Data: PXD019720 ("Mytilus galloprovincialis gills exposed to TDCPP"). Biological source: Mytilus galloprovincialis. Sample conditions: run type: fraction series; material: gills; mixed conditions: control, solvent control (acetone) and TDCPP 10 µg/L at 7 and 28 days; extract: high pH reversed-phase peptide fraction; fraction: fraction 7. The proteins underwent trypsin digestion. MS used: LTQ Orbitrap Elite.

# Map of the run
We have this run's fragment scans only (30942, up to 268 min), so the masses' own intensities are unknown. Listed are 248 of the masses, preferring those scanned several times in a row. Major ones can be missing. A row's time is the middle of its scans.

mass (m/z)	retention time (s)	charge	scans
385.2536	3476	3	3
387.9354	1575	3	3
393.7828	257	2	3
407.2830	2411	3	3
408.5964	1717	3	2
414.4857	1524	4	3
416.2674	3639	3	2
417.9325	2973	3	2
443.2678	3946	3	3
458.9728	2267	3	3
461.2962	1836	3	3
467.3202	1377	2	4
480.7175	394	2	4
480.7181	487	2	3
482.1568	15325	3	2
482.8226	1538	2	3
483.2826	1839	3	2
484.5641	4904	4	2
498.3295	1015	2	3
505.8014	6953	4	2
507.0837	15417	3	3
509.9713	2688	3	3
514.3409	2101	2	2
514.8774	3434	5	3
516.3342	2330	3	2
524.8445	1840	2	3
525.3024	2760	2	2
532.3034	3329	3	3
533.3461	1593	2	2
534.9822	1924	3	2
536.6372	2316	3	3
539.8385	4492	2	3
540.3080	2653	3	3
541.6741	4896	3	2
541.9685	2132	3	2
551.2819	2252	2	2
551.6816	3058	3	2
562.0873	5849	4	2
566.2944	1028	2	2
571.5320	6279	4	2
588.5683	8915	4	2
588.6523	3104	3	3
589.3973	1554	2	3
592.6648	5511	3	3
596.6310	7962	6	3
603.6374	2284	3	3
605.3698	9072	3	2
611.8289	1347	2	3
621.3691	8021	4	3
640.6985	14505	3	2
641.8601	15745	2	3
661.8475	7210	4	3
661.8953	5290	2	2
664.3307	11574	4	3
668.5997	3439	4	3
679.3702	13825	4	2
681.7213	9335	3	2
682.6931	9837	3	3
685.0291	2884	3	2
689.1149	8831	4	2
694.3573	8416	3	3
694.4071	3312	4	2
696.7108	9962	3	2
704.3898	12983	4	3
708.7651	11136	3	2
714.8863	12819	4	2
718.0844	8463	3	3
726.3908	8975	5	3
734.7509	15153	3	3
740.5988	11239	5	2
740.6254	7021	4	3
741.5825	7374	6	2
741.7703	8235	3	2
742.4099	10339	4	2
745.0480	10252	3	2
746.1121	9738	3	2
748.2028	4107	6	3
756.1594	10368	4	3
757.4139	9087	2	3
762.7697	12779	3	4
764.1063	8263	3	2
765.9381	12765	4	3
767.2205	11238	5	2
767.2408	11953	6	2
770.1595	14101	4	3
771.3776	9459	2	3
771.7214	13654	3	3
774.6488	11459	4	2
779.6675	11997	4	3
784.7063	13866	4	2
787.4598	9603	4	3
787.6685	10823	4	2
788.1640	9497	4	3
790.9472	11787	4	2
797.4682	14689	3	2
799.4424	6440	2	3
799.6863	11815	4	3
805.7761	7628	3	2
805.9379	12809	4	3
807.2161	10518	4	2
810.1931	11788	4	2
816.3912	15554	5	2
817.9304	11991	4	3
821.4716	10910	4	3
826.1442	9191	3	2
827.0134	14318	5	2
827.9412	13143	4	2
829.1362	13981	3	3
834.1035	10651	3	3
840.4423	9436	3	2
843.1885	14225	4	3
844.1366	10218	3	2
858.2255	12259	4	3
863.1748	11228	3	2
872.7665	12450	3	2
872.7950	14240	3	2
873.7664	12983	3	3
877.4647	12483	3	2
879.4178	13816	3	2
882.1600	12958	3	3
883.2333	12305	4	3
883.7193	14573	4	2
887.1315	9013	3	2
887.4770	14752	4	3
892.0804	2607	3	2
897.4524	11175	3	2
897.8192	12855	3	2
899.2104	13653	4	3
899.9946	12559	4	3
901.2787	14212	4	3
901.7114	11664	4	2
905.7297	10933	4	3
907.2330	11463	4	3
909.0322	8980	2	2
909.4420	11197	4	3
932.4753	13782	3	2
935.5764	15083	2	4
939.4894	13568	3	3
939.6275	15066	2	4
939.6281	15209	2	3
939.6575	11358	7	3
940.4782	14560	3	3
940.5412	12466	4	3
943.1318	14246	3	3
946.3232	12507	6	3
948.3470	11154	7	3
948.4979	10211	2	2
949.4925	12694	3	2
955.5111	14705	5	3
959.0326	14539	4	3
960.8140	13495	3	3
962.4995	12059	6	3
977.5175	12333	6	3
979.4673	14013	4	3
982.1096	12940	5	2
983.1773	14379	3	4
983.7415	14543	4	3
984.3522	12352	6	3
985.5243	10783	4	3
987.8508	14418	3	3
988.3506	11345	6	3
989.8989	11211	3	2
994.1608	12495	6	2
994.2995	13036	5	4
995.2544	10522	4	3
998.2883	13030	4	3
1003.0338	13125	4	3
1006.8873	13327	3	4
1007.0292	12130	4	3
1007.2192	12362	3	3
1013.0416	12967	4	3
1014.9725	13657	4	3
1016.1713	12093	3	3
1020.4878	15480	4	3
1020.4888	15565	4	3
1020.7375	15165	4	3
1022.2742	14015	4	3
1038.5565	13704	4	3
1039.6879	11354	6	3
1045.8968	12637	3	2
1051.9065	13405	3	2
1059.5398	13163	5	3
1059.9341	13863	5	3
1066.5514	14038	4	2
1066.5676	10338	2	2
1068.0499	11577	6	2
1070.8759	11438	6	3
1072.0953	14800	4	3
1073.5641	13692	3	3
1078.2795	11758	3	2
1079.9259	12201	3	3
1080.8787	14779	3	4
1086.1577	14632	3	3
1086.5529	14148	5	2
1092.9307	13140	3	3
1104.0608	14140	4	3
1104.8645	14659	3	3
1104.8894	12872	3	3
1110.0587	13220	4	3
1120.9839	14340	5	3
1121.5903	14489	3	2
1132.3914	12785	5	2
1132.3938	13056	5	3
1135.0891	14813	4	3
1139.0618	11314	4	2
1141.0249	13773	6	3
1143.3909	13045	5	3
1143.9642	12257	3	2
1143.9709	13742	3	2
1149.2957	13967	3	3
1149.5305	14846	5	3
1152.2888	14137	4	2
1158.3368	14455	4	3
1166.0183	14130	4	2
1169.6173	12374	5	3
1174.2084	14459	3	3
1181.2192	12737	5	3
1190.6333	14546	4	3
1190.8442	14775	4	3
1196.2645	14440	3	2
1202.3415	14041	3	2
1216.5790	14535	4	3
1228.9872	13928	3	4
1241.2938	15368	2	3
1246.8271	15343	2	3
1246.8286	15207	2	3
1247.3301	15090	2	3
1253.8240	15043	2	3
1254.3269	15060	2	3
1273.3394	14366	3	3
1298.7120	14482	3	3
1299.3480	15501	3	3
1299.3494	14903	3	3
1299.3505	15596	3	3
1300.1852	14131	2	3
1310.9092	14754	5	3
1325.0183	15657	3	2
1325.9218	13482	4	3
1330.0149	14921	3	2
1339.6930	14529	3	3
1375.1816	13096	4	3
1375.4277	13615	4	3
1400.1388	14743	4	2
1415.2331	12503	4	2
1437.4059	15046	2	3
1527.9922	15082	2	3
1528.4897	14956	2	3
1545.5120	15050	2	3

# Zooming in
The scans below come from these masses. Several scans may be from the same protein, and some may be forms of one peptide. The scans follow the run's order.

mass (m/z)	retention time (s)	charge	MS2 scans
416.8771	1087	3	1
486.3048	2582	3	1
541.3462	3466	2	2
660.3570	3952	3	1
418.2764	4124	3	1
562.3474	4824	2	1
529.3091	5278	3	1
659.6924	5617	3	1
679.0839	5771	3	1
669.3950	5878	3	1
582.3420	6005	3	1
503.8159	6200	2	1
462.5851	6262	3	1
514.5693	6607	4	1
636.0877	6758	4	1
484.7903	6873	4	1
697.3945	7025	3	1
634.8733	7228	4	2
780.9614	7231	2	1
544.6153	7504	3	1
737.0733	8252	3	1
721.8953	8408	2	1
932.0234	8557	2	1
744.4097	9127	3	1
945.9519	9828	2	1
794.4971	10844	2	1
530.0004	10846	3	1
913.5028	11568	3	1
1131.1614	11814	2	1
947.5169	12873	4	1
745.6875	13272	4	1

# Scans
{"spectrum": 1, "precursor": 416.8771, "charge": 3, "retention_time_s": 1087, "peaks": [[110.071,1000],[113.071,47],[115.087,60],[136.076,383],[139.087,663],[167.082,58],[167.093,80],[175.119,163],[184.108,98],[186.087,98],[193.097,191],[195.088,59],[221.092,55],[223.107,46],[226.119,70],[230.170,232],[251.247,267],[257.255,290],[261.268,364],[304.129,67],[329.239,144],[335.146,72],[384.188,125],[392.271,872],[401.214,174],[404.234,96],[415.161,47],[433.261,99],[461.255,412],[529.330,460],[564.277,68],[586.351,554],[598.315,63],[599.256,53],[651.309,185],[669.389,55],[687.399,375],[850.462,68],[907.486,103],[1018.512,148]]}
Putative peptide: (+229.16)-SSGHSYPER
How sure: 99%
Close rivals: none
Peak annotations: 110.07 (imm. H); 136.08 (imm. Y); 175.12 (y1); 230.17 (whole tag); 384.19 (y3-NH3); 401.21 (y3); 404.23 (b2); 433.26 (a3); 461.26 (b3); 564.28 (y4); 598.32 (b4); 651.31 (y5)

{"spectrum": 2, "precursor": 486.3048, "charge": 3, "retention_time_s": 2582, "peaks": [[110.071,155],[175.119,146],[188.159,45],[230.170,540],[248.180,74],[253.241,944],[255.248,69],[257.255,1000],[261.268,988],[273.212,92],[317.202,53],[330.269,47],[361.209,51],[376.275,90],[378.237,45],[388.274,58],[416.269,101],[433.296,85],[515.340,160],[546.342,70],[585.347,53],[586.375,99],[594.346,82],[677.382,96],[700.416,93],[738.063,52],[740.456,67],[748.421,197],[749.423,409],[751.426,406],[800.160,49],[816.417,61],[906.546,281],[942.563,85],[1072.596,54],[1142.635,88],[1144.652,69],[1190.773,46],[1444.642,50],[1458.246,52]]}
Putative peptide: (+229.16)-SVVANPQK(+229.16)R
How sure: 90%
Close rivals: none
Peak annotations: 175.12 (y1); 230.17 (whole tag); 317.20 (b1); 388.27 (a2); 416.27 (b2); 515.34 (b3); 586.38 (b4); 700.42 (b5); 740.46 (y4-NH3); 942.56 (y6)

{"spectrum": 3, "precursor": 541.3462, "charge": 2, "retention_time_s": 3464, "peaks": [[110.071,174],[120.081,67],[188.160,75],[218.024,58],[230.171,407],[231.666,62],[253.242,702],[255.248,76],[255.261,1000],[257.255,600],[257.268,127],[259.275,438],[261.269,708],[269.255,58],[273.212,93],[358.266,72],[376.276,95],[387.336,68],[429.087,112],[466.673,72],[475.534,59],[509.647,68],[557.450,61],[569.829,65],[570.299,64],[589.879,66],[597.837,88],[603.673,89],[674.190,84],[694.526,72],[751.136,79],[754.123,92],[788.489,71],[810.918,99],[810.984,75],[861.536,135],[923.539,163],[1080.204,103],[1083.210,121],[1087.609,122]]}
Putative peptide: unassigned

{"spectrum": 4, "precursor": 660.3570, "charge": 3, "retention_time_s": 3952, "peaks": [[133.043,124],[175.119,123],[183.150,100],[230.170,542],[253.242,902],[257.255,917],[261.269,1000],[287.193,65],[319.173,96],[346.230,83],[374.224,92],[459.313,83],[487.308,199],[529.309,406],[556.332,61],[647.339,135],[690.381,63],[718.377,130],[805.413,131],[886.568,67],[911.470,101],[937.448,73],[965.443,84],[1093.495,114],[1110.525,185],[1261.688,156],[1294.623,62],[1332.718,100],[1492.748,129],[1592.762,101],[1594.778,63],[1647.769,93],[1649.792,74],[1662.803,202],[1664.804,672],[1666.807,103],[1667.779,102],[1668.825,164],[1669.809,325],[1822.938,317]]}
Putative peptide: (+229.16)-GSLC(+57.02)ASC(+57.02)QK(+229.16)PISGR
How sure: 99%
Close rivals: none
Peak annotations: 133.04 (imm. C(cam)); 175.12 (y1); 230.17 (whole tag); 287.19 (b1); 319.17 (y3); 346.23 (a2); 374.22 (b2); 459.31 (a3); 487.31 (b3); 529.31 (y5); 647.34 (b4); 690.38 (a5); 718.38 (b5); 805.41 (b6); 886.57 (y6); 937.45 (a7); 965.44 (b7); 1093.50 (b8); 1261.69 (y9); 1332.72 (y10); 1492.75 (y11)

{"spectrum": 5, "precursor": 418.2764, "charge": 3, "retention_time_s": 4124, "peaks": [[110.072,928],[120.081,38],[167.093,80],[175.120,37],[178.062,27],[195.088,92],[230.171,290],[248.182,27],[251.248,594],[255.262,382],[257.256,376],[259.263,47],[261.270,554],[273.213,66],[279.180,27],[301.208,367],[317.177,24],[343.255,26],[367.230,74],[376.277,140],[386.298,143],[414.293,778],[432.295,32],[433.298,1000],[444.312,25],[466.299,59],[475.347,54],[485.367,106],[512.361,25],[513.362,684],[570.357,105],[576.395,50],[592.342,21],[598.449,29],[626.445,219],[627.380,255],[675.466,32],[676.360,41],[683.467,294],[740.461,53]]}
Putative peptide: (+229.16)-AIVLGHGK(+229.16)
How sure: 99%
Close rivals: none
Peak annotations: 110.07 (imm. H); 167.09 (GH-CO internal); 195.09 (GH internal); 230.17 (whole tag); 273.21 (a1); 301.21 (b1); 376.28 (y1); 386.30 (a2); 414.29 (b2); 433.30 (y2); 485.37 (a3); 513.36 (b3); 570.36 (y3); 598.45 (a4); 626.45 (b4); 627.38 (y4); 683.47 (b5); 740.46 (y5)

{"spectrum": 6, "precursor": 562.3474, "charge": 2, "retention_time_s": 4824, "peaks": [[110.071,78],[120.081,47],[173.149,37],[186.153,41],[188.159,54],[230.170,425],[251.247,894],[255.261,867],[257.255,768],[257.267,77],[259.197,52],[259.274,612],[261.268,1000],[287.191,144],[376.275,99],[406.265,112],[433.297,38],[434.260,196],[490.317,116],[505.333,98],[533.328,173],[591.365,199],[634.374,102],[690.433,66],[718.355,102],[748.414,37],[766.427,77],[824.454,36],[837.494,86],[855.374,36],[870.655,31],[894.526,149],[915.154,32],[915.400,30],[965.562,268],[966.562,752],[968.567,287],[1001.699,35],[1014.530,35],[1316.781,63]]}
Putative peptide: (+229.16)-GFVTGGK(+229.16)
How sure: 99%
Close rivals: none
Peak annotations: 120.08 (imm. F); 230.17 (whole tag); 259.20 (a1); 287.19 (b1); 376.28 (y1); 406.27 (a2); 433.30 (y2); 434.26 (b2); 490.32 (y3); 505.33 (a3); 533.33 (b3); 591.37 (y4); 634.37 (b4); 690.43 (y5); 748.41 (b6); 837.49 (y6)

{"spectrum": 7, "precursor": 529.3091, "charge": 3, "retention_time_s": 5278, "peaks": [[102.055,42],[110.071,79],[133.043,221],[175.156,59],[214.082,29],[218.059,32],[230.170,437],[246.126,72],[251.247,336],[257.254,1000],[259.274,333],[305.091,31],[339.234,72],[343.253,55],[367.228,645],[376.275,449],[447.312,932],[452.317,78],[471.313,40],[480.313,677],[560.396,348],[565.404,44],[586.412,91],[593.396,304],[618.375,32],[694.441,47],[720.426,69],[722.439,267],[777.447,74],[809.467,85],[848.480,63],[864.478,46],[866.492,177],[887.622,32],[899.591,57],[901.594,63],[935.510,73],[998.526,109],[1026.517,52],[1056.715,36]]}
Putative peptide: (+229.16)-HLLESGC(+57.02)LAK(+229.16)
How sure: 99%
Close rivals: none
Peak annotations: 102.06 (imm. E); 110.07 (imm. H); 133.04 (imm. C(cam)); 218.06 (GC(+57.02) internal); 230.17 (whole tag); 305.09 (SGC(+57.02) internal); 339.23 (a1); 367.23 (b1); 376.28 (y1); 447.31 (y2); 452.32 (a2); 480.31 (b2); 560.40 (y3); 565.40 (a3); 593.40 (b3); 694.44 (a4); 720.43 (y4); 722.44 (b4); 777.45 (y5); 809.47 (b5); 848.48 (b6-H2O); 864.48 (y6); 866.49 (b6); 998.53 (a7); 1026.52 (b7)

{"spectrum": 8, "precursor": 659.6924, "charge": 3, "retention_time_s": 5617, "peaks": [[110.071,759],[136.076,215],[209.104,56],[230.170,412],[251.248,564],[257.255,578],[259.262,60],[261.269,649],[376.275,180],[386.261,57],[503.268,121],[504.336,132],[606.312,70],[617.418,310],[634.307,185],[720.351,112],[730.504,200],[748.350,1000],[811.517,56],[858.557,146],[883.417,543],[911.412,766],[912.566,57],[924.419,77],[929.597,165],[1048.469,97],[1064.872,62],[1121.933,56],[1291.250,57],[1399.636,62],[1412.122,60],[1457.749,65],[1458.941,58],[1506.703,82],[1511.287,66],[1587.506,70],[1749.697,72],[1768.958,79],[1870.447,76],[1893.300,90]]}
Putative peptide: (+229.16)-ESGMNYHAQILQK(+229.16)
How sure: 99%
Close rivals: none
Peak annotations: 110.07 (imm. H); 136.08 (imm. Y); 209.10 (HA internal); 230.17 (whole tag); 376.28 (y1); 503.27 (b3); 504.34 (y2); 606.31 (a4); 617.42 (y3); 634.31 (b4); 720.35 (a5); 730.50 (y4); 748.35 (b5); 858.56 (y5); 883.42 (a6); 911.41 (b6); 912.57 (y6-NH3); 929.60 (y6); 1048.47 (b7)

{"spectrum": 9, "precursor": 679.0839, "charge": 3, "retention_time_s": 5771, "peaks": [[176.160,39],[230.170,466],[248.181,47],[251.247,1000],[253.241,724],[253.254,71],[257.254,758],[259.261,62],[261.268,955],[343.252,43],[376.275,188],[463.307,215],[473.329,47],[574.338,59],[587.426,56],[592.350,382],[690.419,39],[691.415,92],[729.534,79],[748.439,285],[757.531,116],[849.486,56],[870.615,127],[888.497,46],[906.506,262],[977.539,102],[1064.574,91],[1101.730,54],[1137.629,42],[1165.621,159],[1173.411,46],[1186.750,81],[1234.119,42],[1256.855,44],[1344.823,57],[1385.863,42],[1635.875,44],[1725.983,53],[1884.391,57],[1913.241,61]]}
Putative peptide: (+229.16)-K(+229.16)GILTSAGTGVESK(+229.16)
How sure: 99%
Close rivals: none
Peak annotations: 230.17 (whole tag); 376.28 (y1); 463.31 (y2); 574.34 (y3-H2O); 587.43 (b1); 592.35 (y3); 691.42 (y4); 729.53 (a3); 748.44 (y5); 757.53 (b3); 849.49 (y6); 870.62 (b4); 888.50 (y7-H2O); 906.51 (y7); 977.54 (y8); 1064.57 (y9); 1165.62 (y10); 1186.75 (b8); 1344.82 (b10)

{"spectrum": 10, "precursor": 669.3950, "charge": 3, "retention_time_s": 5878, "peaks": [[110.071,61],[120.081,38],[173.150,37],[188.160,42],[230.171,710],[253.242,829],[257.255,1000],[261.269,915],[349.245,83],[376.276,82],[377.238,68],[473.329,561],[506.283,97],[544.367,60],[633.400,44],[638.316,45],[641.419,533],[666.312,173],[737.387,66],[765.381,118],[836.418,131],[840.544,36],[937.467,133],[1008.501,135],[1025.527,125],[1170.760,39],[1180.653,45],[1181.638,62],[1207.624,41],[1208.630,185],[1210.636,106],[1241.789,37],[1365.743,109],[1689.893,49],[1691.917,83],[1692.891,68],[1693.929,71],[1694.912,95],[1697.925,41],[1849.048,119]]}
Putative peptide: (+229.16)-FEC(+57.02)VATAK(+229.16)PAPK(+229.16)
How sure: 99%
Close rivals: none
Peak annotations: 120.08 (imm. F); 230.17 (whole tag); 349.25 (a1); 376.28 (y1); 377.24 (b1); 473.33 (y2); 506.28 (b2); 544.37 (y3); 638.32 (a3); 641.42 (y4); 666.31 (b3); 737.39 (a4); 765.38 (b4); 836.42 (b5); 937.47 (b6); 1008.50 (b7); 1170.76 (y7); 1241.79 (y8)

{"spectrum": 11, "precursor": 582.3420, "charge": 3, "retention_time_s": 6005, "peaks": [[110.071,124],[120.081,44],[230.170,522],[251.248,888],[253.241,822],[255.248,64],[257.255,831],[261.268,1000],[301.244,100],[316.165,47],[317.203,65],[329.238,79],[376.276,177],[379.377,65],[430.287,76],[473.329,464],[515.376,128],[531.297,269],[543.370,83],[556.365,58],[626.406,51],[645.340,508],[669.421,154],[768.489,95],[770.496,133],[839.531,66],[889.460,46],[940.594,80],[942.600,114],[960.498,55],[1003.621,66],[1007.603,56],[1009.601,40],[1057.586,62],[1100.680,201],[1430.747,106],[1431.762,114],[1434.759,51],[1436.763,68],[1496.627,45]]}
Putative peptide: (+229.16)-SVDNPFAVGRPK(+229.16)
How sure: 99%
Close rivals: none
Peak annotations: 120.08 (imm. F); 230.17 (whole tag); 316.17 (PFA internal); 317.20 (b1); 376.28 (y1); 473.33 (y2); 531.30 (b3); 645.34 (b4); 669.42 (y4-NH3); 768.49 (y5-NH3); 839.53 (y6-NH3); 889.46 (b6); 960.50 (b7); 1003.62 (y7); 1100.68 (y8)

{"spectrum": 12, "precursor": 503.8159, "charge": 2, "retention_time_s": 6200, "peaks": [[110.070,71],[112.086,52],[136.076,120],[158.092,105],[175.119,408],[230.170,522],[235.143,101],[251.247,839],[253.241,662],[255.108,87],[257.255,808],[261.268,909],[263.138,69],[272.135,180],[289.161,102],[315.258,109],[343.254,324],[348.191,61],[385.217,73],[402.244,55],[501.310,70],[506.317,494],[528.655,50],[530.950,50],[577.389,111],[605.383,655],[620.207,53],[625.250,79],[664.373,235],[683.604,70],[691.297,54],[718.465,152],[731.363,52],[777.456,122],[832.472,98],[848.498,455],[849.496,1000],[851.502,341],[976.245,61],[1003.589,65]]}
Putative peptide: (+229.16)-LYVLGGR
How sure: 95%
Close rivals: none
Peak annotations: 112.09 (imm. R-NH3); 136.08 (imm. Y); 158.09 (y1-NH3); 175.12 (y1); 230.17 (whole tag); 272.14 (y3-NH3); 289.16 (y3); 315.26 (a1); 343.25 (b1); 385.22 (y4-NH3); 402.24 (y4); 501.31 (y5); 506.32 (b2); 577.39 (a3); 605.38 (b3); 664.37 (y6); 718.47 (b4)

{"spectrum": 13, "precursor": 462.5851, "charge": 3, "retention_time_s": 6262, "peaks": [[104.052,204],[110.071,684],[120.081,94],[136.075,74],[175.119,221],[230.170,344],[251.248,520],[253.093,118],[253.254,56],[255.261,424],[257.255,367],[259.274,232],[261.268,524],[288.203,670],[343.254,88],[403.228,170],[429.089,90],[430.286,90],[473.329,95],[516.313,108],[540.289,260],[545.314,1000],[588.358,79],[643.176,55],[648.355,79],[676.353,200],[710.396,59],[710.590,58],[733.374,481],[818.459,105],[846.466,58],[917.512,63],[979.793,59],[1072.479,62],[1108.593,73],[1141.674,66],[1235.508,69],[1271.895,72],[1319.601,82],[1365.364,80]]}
Putative peptide: (+229.16)-ISDMGLHDLR
How sure: 99%
Close rivals: none
Peak annotations: 104.05 (imm. M); 110.07 (imm. H); 175.12 (y1); 230.17 (whole tag); 253.09 (HD internal); 288.20 (y2); 343.25 (b1); 403.23 (y3); 430.29 (b2); 540.29 (y4); 545.31 (b3); 648.36 (a4); 676.35 (b4); 710.40 (y6); 733.37 (b5); 818.46 (a6); 846.47 (b6)

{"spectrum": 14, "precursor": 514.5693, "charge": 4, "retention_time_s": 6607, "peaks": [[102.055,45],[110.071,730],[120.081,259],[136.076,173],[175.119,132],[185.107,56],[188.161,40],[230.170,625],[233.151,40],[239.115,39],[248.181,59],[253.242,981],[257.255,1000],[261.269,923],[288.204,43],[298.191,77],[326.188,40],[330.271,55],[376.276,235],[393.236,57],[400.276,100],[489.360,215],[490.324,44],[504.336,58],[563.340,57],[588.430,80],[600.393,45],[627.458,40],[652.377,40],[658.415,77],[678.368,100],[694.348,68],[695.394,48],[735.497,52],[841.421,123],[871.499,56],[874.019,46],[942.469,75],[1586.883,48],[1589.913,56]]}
Putative peptide: (+229.16)-YLGN(+0.98)REK(+229.16)FVLK(+229.16)
How sure: 75%
Close rivals: something else (25%)
Peak annotations: 102.06 (imm. E); 120.08 (imm. F); 136.08 (imm. Y); 230.17 (whole tag); 376.28 (y1); 393.24 (b1); 489.36 (y2); 563.34 (b3); 588.43 (y3); 652.38 (b7-NH3++); 678.37 (b4); 735.50 (y4)

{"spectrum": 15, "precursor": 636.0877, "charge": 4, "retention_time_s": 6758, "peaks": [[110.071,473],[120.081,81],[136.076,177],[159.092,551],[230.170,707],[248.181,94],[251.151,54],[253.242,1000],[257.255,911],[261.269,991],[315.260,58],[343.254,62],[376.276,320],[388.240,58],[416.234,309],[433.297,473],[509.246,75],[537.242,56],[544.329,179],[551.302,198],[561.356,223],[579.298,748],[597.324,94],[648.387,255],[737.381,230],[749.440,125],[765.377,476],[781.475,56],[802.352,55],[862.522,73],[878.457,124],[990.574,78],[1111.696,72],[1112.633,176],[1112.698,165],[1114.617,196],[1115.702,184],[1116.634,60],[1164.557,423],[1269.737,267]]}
Putative peptide: (+229.16)-GEYWLGNDHLHQLTSQGK(+229.16)
How sure: 99%
Close rivals: none
Peak annotations: 110.07 (imm. H); 136.08 (imm. Y); 159.09 (imm. W); 230.17 (whole tag); 251.15 (HL internal); 376.28 (y1); 388.24 (a2); 416.23 (b2); 433.30 (y2); 544.33 (y3-NH3); 551.30 (a3); 561.36 (y3); 579.30 (b3); 648.39 (y4); 737.38 (a4); 749.44 (y5); 765.38 (b4); 862.52 (y6); 878.46 (b5); 990.57 (y7); 1164.56 (b8)

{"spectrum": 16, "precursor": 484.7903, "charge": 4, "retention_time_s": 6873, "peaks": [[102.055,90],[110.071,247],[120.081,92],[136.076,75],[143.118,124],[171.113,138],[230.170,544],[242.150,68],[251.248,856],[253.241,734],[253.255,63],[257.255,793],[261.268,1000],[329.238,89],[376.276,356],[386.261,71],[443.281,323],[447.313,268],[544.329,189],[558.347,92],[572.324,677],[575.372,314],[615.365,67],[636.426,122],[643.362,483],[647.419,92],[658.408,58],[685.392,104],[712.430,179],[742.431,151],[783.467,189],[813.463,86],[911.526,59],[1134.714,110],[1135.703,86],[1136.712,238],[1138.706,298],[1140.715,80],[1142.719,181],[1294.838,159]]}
Putative peptide: (+229.16)-VNEAVAVLQAHQAK(+229.16)
How sure: 99%
Close rivals: none
Peak annotations: 102.06 (imm. E); 110.07 (imm. H); 230.17 (whole tag); 242.15 (AVA internal); 329.24 (b1); 376.28 (y1); 443.28 (b2); 447.31 (y2); 544.33 (a3); 558.35 (y3-NH3); 572.32 (b3); 575.37 (y3); 615.37 (a4); 643.36 (b4); 712.43 (y4); 742.43 (b5); 783.47 (y5); 813.46 (b6); 911.53 (y6)

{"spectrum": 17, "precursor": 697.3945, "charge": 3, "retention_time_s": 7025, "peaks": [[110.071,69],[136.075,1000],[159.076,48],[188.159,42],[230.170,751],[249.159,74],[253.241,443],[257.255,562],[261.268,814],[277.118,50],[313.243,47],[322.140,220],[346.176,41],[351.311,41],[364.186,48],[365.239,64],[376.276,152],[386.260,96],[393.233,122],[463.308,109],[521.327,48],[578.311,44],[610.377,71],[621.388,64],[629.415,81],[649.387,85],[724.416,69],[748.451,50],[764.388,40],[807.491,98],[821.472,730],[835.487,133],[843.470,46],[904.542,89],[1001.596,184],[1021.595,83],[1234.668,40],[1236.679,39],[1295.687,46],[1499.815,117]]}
Putative peptide: SAYLSVQYK(+229.16)PNFSK(+229.16)
How sure: 99%
Close rivals: none
Peak annotations: 136.08 (imm. Y); 159.08 (b2); 230.17 (whole tag); 322.14 (b3); 346.18 (YLS-H2O internal); 364.19 (YLS internal); 376.28 (y1); 463.31 (y2); 610.38 (y3); 649.39 (QYK(+229.16) internal); 724.42 (y4); 748.45 (VQYK(+229.16) internal); 821.47 (y5)

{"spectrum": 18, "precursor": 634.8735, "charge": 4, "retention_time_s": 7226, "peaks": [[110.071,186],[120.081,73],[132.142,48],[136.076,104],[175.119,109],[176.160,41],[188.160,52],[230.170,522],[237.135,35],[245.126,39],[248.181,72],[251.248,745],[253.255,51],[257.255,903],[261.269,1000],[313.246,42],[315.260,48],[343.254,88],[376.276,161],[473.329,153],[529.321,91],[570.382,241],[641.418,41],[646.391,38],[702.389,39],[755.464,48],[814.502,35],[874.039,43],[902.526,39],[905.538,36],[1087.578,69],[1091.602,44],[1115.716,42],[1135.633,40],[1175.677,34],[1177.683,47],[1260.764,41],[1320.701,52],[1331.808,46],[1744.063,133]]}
Putative peptide: (+229.16)-K(+229.16)IFSEIDADK(+229.16)NQVVSR
How sure: 60%
Close rivals: something else (40%)
Peak annotations: 120.08 (imm. F); 175.12 (y1); 230.17 (whole tag); 245.13 (y2-NH3); 646.39 (b7++); 702.39 (y6)

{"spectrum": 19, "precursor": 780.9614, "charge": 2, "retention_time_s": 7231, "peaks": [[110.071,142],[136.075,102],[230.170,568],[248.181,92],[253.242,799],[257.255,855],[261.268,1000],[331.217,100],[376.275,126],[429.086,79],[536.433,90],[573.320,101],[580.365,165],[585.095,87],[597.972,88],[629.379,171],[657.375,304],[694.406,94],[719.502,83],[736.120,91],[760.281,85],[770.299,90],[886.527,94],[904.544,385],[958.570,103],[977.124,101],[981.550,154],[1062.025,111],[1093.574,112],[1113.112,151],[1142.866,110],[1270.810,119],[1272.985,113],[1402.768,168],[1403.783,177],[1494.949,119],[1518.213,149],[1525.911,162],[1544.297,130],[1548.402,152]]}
Putative peptide: (+229.16)-TGPATPLNFGK(+229.16)
How sure: 99%
Close rivals: none
Peak annotations: 230.17 (whole tag); 331.22 (b1); 376.28 (y1); 580.37 (y3); 629.38 (a5); 657.38 (b5); 694.41 (y4); 904.54 (y6); 981.55 (b8)

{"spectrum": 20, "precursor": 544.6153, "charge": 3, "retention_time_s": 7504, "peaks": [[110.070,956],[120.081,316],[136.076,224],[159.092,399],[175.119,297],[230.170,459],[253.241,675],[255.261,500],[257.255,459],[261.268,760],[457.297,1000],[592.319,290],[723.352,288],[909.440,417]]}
Putative peptide: (+229.16)-LNHEWMNFGVR
How sure: 99%
Close rivals: none
Peak annotations: 110.07 (imm. H); 120.08 (imm. F); 159.09 (imm. W); 175.12 (y1); 230.17 (whole tag); 457.30 (b2); 592.32 (y5); 909.44 (y7)

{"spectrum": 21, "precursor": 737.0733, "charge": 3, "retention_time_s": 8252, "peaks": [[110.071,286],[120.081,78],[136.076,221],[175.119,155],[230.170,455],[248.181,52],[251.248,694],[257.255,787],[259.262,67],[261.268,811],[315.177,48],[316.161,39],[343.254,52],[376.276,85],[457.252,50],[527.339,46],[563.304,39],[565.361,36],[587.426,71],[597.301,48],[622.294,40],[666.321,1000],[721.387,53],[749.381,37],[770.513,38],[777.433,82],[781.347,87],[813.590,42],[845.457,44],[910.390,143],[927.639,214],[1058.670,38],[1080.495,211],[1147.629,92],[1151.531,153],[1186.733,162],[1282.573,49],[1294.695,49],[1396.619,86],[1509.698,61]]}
Putative peptide: (+229.16)-SPIYSHFGETITGVTTIR picked at isotope +1
How sure: 60%
Close rivals: something else (40%)
Peak annotations: 110.07 (imm. H); 120.08 (imm. F); 136.08 (imm. Y); 175.12 (y1); 230.17 (whole tag); 527.34 (b3); 777.43 (b5); 1147.63 (y11); 1294.70 (y12)

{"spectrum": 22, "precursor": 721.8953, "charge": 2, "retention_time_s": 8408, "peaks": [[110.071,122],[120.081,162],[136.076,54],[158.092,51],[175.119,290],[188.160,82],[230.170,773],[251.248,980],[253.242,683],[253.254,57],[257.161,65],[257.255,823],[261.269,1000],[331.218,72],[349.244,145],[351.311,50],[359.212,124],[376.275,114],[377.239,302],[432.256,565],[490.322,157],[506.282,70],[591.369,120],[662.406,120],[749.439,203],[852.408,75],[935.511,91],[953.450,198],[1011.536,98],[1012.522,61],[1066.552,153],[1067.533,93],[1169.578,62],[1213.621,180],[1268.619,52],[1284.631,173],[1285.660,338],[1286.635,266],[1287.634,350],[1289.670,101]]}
Putative peptide: (+229.16)-FITASFDGTVR
How sure: 99%
Close rivals: none
Peak annotations: 120.08 (imm. F); 158.09 (y1-NH3); 175.12 (y1); 230.17 (whole tag); 257.16 (y2-NH3); 349.24 (a1); 377.24 (b1); 432.26 (y4); 490.32 (b2); 591.37 (b3); 662.41 (b4); 749.44 (b5); 1011.54 (b7); 1066.55 (y10)

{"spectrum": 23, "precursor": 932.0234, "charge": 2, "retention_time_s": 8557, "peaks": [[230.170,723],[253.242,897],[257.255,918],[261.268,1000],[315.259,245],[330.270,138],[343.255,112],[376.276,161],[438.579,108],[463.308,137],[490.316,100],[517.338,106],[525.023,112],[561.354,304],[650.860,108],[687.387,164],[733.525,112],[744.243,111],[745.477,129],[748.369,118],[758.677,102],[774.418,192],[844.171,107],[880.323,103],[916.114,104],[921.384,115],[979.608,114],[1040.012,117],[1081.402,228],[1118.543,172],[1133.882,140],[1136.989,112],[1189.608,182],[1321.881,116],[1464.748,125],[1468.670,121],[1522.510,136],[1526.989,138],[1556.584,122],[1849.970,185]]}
Putative peptide: (+229.16)-ITGGESWSAALANK(+229.16)
How sure: 99%
Close rivals: none
Peak annotations: 230.17 (whole tag); 315.26 (a1); 343.26 (b1); 376.28 (y1); 490.32 (y2); 561.35 (y3); 687.39 (b5); 745.48 (y5); 774.42 (b6); 1189.61 (b10)

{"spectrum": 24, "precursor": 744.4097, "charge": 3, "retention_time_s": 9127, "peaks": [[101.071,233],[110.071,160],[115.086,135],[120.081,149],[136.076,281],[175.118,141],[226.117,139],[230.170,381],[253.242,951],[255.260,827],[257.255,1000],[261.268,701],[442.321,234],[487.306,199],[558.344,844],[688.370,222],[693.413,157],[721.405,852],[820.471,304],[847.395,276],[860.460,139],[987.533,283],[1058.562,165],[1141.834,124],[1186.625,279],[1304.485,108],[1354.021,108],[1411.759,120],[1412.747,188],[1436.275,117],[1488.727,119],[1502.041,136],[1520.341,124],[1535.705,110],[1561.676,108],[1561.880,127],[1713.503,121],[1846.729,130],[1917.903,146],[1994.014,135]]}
Putative peptide: (+229.16)-GSIAYVPQQAWIQNATVR
How sure: 99%
Close rivals: none
Peak annotations: 101.07 (imm. Q); 136.08 (imm. Y); 175.12 (y1); 230.17 (whole tag); 487.31 (b3); 558.34 (b4); 688.37 (y6); 693.41 (a5); 721.41 (b5); 820.47 (b6); 987.53 (y8); 1058.56 (y9); 1186.63 (y10); 1412.75 (b11-H2O)

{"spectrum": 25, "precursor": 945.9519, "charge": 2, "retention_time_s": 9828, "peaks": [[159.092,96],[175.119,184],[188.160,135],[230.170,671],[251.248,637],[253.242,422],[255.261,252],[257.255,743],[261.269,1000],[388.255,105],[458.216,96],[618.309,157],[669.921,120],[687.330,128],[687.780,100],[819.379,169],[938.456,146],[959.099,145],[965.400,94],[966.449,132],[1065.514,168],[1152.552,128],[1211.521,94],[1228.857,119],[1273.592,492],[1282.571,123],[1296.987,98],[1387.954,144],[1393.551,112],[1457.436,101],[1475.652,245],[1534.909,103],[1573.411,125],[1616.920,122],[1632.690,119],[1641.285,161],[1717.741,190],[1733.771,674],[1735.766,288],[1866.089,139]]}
Putative peptide: (+229.16)-WSDNSFVSYTNWR
How sure: 99%
Close rivals: none
Peak annotations: 159.09 (imm. W); 175.12 (y1); 230.17 (whole tag); 388.26 (a1); 458.22 (y3-NH3); 618.31 (b3); 819.38 (b5); 938.46 (a6); 966.45 (b6); 1065.51 (b7); 1152.55 (b8); 1273.59 (y10); 1475.65 (y12)

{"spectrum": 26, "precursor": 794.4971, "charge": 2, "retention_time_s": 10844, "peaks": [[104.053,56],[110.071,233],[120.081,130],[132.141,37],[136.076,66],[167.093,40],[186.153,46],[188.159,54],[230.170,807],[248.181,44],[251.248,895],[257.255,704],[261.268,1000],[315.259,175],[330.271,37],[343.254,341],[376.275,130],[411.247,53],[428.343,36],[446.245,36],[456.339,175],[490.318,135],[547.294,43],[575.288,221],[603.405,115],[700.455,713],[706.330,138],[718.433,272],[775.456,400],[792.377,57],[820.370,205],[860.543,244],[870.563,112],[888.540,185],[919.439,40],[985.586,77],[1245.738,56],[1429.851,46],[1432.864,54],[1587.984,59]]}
Putative peptide: (+229.16)-LLFDGIPLNK(+229.16)
How sure: 99%
Close rivals: none
Peak annotations: 120.08 (imm. F); 230.17 (whole tag); 315.26 (a1); 343.25 (b1); 376.28 (y1); 428.34 (a2); 456.34 (b2); 490.32 (y2); 603.41 (b3); 700.46 (y4); 718.43 (b4); 775.46 (b5); 860.54 (a6); 870.56 (y6); 888.54 (b6); 985.59 (b7); 1245.74 (y9); 1587.98 (prec)

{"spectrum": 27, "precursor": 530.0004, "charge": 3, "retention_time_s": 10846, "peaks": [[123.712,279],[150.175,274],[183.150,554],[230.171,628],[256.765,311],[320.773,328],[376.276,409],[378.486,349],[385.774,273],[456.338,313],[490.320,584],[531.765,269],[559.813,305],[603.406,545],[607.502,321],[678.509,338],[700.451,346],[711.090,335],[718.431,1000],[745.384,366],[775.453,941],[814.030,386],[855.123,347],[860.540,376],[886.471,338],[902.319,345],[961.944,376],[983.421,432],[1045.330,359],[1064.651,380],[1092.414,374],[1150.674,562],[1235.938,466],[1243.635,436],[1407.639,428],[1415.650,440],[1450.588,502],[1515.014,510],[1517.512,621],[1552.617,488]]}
Same neutral mass as scan 26, at another charge and at about the same time. Recurring here: scan 26's b2, b3, b4, b5, y1, y2 and y4.
Putative peptide: (+229.16)-LLFDGIPLNK(+229.16)
How sure: 99%
Close rivals: none
Peak annotations: 230.17 (whole tag); 376.28 (y1); 456.34 (b2); 490.32 (y2); 603.41 (b3); 700.45 (y4); 718.43 (b4); 775.45 (b5)

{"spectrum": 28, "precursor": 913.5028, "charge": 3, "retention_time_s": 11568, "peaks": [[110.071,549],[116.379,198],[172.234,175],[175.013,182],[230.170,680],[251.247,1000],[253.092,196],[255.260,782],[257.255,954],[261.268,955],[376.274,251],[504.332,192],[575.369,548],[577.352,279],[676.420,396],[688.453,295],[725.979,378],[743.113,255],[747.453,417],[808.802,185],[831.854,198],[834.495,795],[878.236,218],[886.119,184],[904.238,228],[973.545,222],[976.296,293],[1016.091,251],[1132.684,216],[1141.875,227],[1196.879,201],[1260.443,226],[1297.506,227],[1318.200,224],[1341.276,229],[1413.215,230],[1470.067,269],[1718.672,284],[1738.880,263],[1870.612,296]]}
Putative peptide: (+229.16)-YLAVASHDNFVDIYNVIAQK(+229.16)
How sure: 90%
Close rivals: none
Peak annotations: 110.07 (imm. H); 230.17 (whole tag); 376.27 (y1); 504.33 (y2); 575.37 (y3); 577.35 (b3); 676.42 (b4); 688.45 (y4); 747.45 (b5); 834.50 (b6)

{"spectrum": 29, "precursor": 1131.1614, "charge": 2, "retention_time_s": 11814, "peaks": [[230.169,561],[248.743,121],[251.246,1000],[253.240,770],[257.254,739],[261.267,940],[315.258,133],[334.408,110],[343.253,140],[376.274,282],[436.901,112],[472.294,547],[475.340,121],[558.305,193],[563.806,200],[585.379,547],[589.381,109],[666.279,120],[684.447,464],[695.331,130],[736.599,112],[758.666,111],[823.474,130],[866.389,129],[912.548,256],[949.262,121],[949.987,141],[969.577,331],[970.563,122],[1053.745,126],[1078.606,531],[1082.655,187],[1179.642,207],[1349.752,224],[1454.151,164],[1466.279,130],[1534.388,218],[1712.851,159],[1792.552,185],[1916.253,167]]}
Putative peptide: (+229.16)-IEIVLDGLTPGTAYNVK(+229.16)
How sure: 99%
Close rivals: none
Peak annotations: 230.17 (whole tag); 315.26 (a1); 343.25 (b1); 376.27 (y1); 472.29 (b2); 475.34 (y2); 585.38 (b3); 589.38 (y3); 684.45 (b4); 823.47 (y5); 912.55 (b6); 969.58 (b7); 1078.61 (y8); 1082.66 (b8); 1179.64 (y9); 1349.75 (y11)

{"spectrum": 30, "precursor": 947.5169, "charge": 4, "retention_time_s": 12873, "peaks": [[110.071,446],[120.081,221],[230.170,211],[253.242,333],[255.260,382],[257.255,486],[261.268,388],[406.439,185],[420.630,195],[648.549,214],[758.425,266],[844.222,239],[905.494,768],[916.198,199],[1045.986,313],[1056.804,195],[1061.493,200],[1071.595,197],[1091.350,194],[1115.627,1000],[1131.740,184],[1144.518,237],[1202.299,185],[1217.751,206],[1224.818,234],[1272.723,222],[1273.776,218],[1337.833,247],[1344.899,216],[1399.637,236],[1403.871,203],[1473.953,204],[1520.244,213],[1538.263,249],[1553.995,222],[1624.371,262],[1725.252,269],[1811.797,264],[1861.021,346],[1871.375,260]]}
Putative peptide: (+229.16)-TLGEQFPLHWLVWDNNFGELDK(+229.16)ELAK(+229.16)
How sure: 50%
Close rivals: something else (50%)
Peak annotations: 110.07 (imm. H); 120.08 (imm. F); 230.17 (whole tag); 758.43 (b5); 905.49 (b6); 1115.63 (b8); 1403.87 (y8)

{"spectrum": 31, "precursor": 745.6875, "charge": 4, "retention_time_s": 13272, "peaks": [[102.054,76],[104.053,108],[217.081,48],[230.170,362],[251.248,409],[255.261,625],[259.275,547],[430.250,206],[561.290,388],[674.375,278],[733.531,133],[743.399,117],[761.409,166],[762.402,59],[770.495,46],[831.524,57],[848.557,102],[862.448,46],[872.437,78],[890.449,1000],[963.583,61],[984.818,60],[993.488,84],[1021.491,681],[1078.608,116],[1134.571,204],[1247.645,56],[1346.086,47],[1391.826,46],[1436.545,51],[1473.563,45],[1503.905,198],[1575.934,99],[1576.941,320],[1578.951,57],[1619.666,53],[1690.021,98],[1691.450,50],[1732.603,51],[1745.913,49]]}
Putative peptide: (+229.16)-AEMISEMLLALIK(+229.16)DDDK(+229.16)K(+229.16)
How sure: 99%
Close rivals: none
Peak annotations: 102.05 (imm. E); 104.05 (imm. M); 217.08 (SE internal); 230.17 (whole tag); 430.25 (b2); 561.29 (b3); 674.38 (b4); 733.53 (y2); 743.40 (b5-H2O); 761.41 (b5); 831.52 (y8++); 848.56 (y3); 862.45 (a6); 872.44 (b6-H2O); 890.45 (b6); 963.58 (y4); 993.49 (a7); 1021.49 (b7); 1078.61 (y5); 1134.57 (b8); 1247.65 (b9)

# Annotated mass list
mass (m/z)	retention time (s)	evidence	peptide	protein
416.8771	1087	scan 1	(+229.16)-SSGHSYPER	LIM zinc-binding domain-containing protein (A0A8B6FBW2)
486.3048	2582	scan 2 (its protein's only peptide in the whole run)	(+229.16)-SVVANPQK(+229.16)R	Signal-induced proliferation-associated 1 like protein 1 (A0A8B6H1E6) (rests on one peptide)
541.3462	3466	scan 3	no label	-
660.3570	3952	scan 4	(+229.16)-GSLC(+57.02)ASC(+57.02)QK(+229.16)PISGR	LIM zinc-binding domain-containing protein (A0A8B6FBW2)
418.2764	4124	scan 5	(+229.16)-AIVLGHGK(+229.16)	Echinoderm microtubule-associated protein-like 6 (A0A8B6BJR3)
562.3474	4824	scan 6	(+229.16)-GFVTGGK(+229.16)	Echinoderm microtubule-associated protein-like 6 (A0A8B6BJR3)
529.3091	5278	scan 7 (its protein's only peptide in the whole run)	(+229.16)-HLLESGC(+57.02)LAK(+229.16)	Uncharacterized protein (A0A8B6BYY3) (rests on one peptide)
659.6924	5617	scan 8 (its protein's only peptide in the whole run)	(+229.16)-ESGMNYHAQILQK(+229.16)	Opioid growth factor receptor (OGFr) conserved domain-containing protein (A0A8B6FUJ7) (rests on one peptide)
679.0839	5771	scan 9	(+229.16)-K(+229.16)GILTSAGTGVESK(+229.16)	Echinoderm microtubule-associated protein-like 6 (A0A8B6BJR3)
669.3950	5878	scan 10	(+229.16)-FEC(+57.02)VATAK(+229.16)PAPK(+229.16)	Neural cell adhesion molecule (A0A8B6EEA4)
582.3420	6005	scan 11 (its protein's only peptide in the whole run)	(+229.16)-SVDNPFAVGRPK(+229.16)	Numb (A0A8B6DVH1) (rests on one peptide)
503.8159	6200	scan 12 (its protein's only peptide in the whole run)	(+229.16)-LYVLGGR	Attractin/MKLN-like beta-propeller domain-containing protein (A0A8B6GL91) (rests on one peptide)
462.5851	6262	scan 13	(+229.16)-ISDMGLHDLR	ABC-type glutathione-S-conjugate transporter (A0A8B6BQI9)
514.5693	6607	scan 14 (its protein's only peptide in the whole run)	(+229.16)-YLGN(+0.98)REK(+229.16)FVLK(+229.16) (uncertain)	Uncharacterized protein (A0A8B6BYY3), if the peptide is right (rests on one peptide)
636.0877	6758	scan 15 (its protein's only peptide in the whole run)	(+229.16)-GEYWLGNDHLHQLTSQGK(+229.16)	Ficolin (A0A8B6E8U8) (rests on one peptide)
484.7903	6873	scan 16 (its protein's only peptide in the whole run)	(+229.16)-VNEAVAVLQAHQAK(+229.16)	Polyadenylate-binding protein (A0A8B6E1W6) (rests on one peptide)
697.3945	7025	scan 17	SAYLSVQYK(+229.16)PNFSK(+229.16)	Neural cell adhesion molecule (A0A8B6EEA4)
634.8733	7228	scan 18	(+229.16)-K(+229.16)IFSEIDADK(+229.16)NQVVSR (uncertain)	Sulfhydryl light chain (A0A8B6BHU6), if the peptide is right
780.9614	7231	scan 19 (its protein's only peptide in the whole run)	(+229.16)-TGPATPLNFGK(+229.16)	Dynactin 1 (A0A8B6EGU4) (rests on one peptide)
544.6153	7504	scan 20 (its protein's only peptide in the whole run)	(+229.16)-LNHEWMNFGVR	Selenoprotein N (A0A8B6FND8) (rests on one peptide)
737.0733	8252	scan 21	(+229.16)-SPIYSHFGETITGVTTIR picked at isotope +1 (uncertain)	a variant or close relative of ABC-type glutathione-S-conjugate transporter (A0A8B6BQI9), if the peptide is right
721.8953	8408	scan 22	(+229.16)-FITASFDGTVR	Echinoderm microtubule-associated protein-like 6 (A0A8B6BJR3)
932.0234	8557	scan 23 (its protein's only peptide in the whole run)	(+229.16)-ITGGESWSAALANK(+229.16)	SEA domain-containing protein (A0A8B6EPR1) (rests on one peptide)
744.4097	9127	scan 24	(+229.16)-GSIAYVPQQAWIQNATVR	ABC-type glutathione-S-conjugate transporter (A0A8B6BQI9)
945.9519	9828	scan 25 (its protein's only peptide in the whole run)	(+229.16)-WSDNSFVSYTNWR	C-type lectin domain-containing protein (A0A8B6CQV4) (rests on one peptide)
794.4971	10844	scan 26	(+229.16)-LLFDGIPLNK(+229.16)	methylmalonyl-CoA mutase (A0A8B6HIH7)
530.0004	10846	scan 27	(+229.16)-LLFDGIPLNK(+229.16)	methylmalonyl-CoA mutase (A0A8B6HIH7)
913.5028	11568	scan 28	(+229.16)-YLAVASHDNFVDIYNVIAQK(+229.16)	Echinoderm microtubule-associated protein-like 6 (A0A8B6BJR3)
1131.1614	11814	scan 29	(+229.16)-IEIVLDGLTPGTAYNVK(+229.16)	Neural cell adhesion molecule (A0A8B6EEA4)
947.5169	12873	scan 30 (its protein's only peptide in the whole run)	(+229.16)-TLGEQFPLHWLVWDNNFGELDK(+229.16)ELAK(+229.16) (uncertain)	Ankyrin repeat domain-containing protein (A0A8B6FGU6), if the peptide is right (rests on one peptide)
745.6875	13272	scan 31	(+229.16)-AEMISEMLLALIK(+229.16)DDDK(+229.16)K(+229.16)	Sulfhydryl light chain (A0A8B6BHU6)

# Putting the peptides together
- Scans 1 and 4: 2 peptides of LIM zinc-binding domain-containing protein (MGAL_10B092248A, A0A8B6FBW2). These scans cover residues 92-100 and 495-508 of its 554 residues.
- Scans 5, 6, 9, 22 and 28: 5 peptides of Echinoderm microtubule-associated protein-like 6 (MGAL_10B049191, A0A8B6BJR3). These scans cover residues 792-798, 840-847, 974-993, 1403-1416 and 1566-1576 of its 1720 residues.
- Scans 10, 17 and 29: 3 peptides of Neural cell adhesion molecule (MGAL_10B029499, A0A8B6EEA4). These scans cover residues 232-243, 401-414 and 567-583 of its 888 residues.
- Scans 13 and 24: 2 peptides of ABC-type glutathione-S-conjugate transporter (MGAL_10B069087, A0A8B6BQI9). These scans cover residues 712-729 and 1384-1393 of its 1456 residues. Scan 21 may belong here too.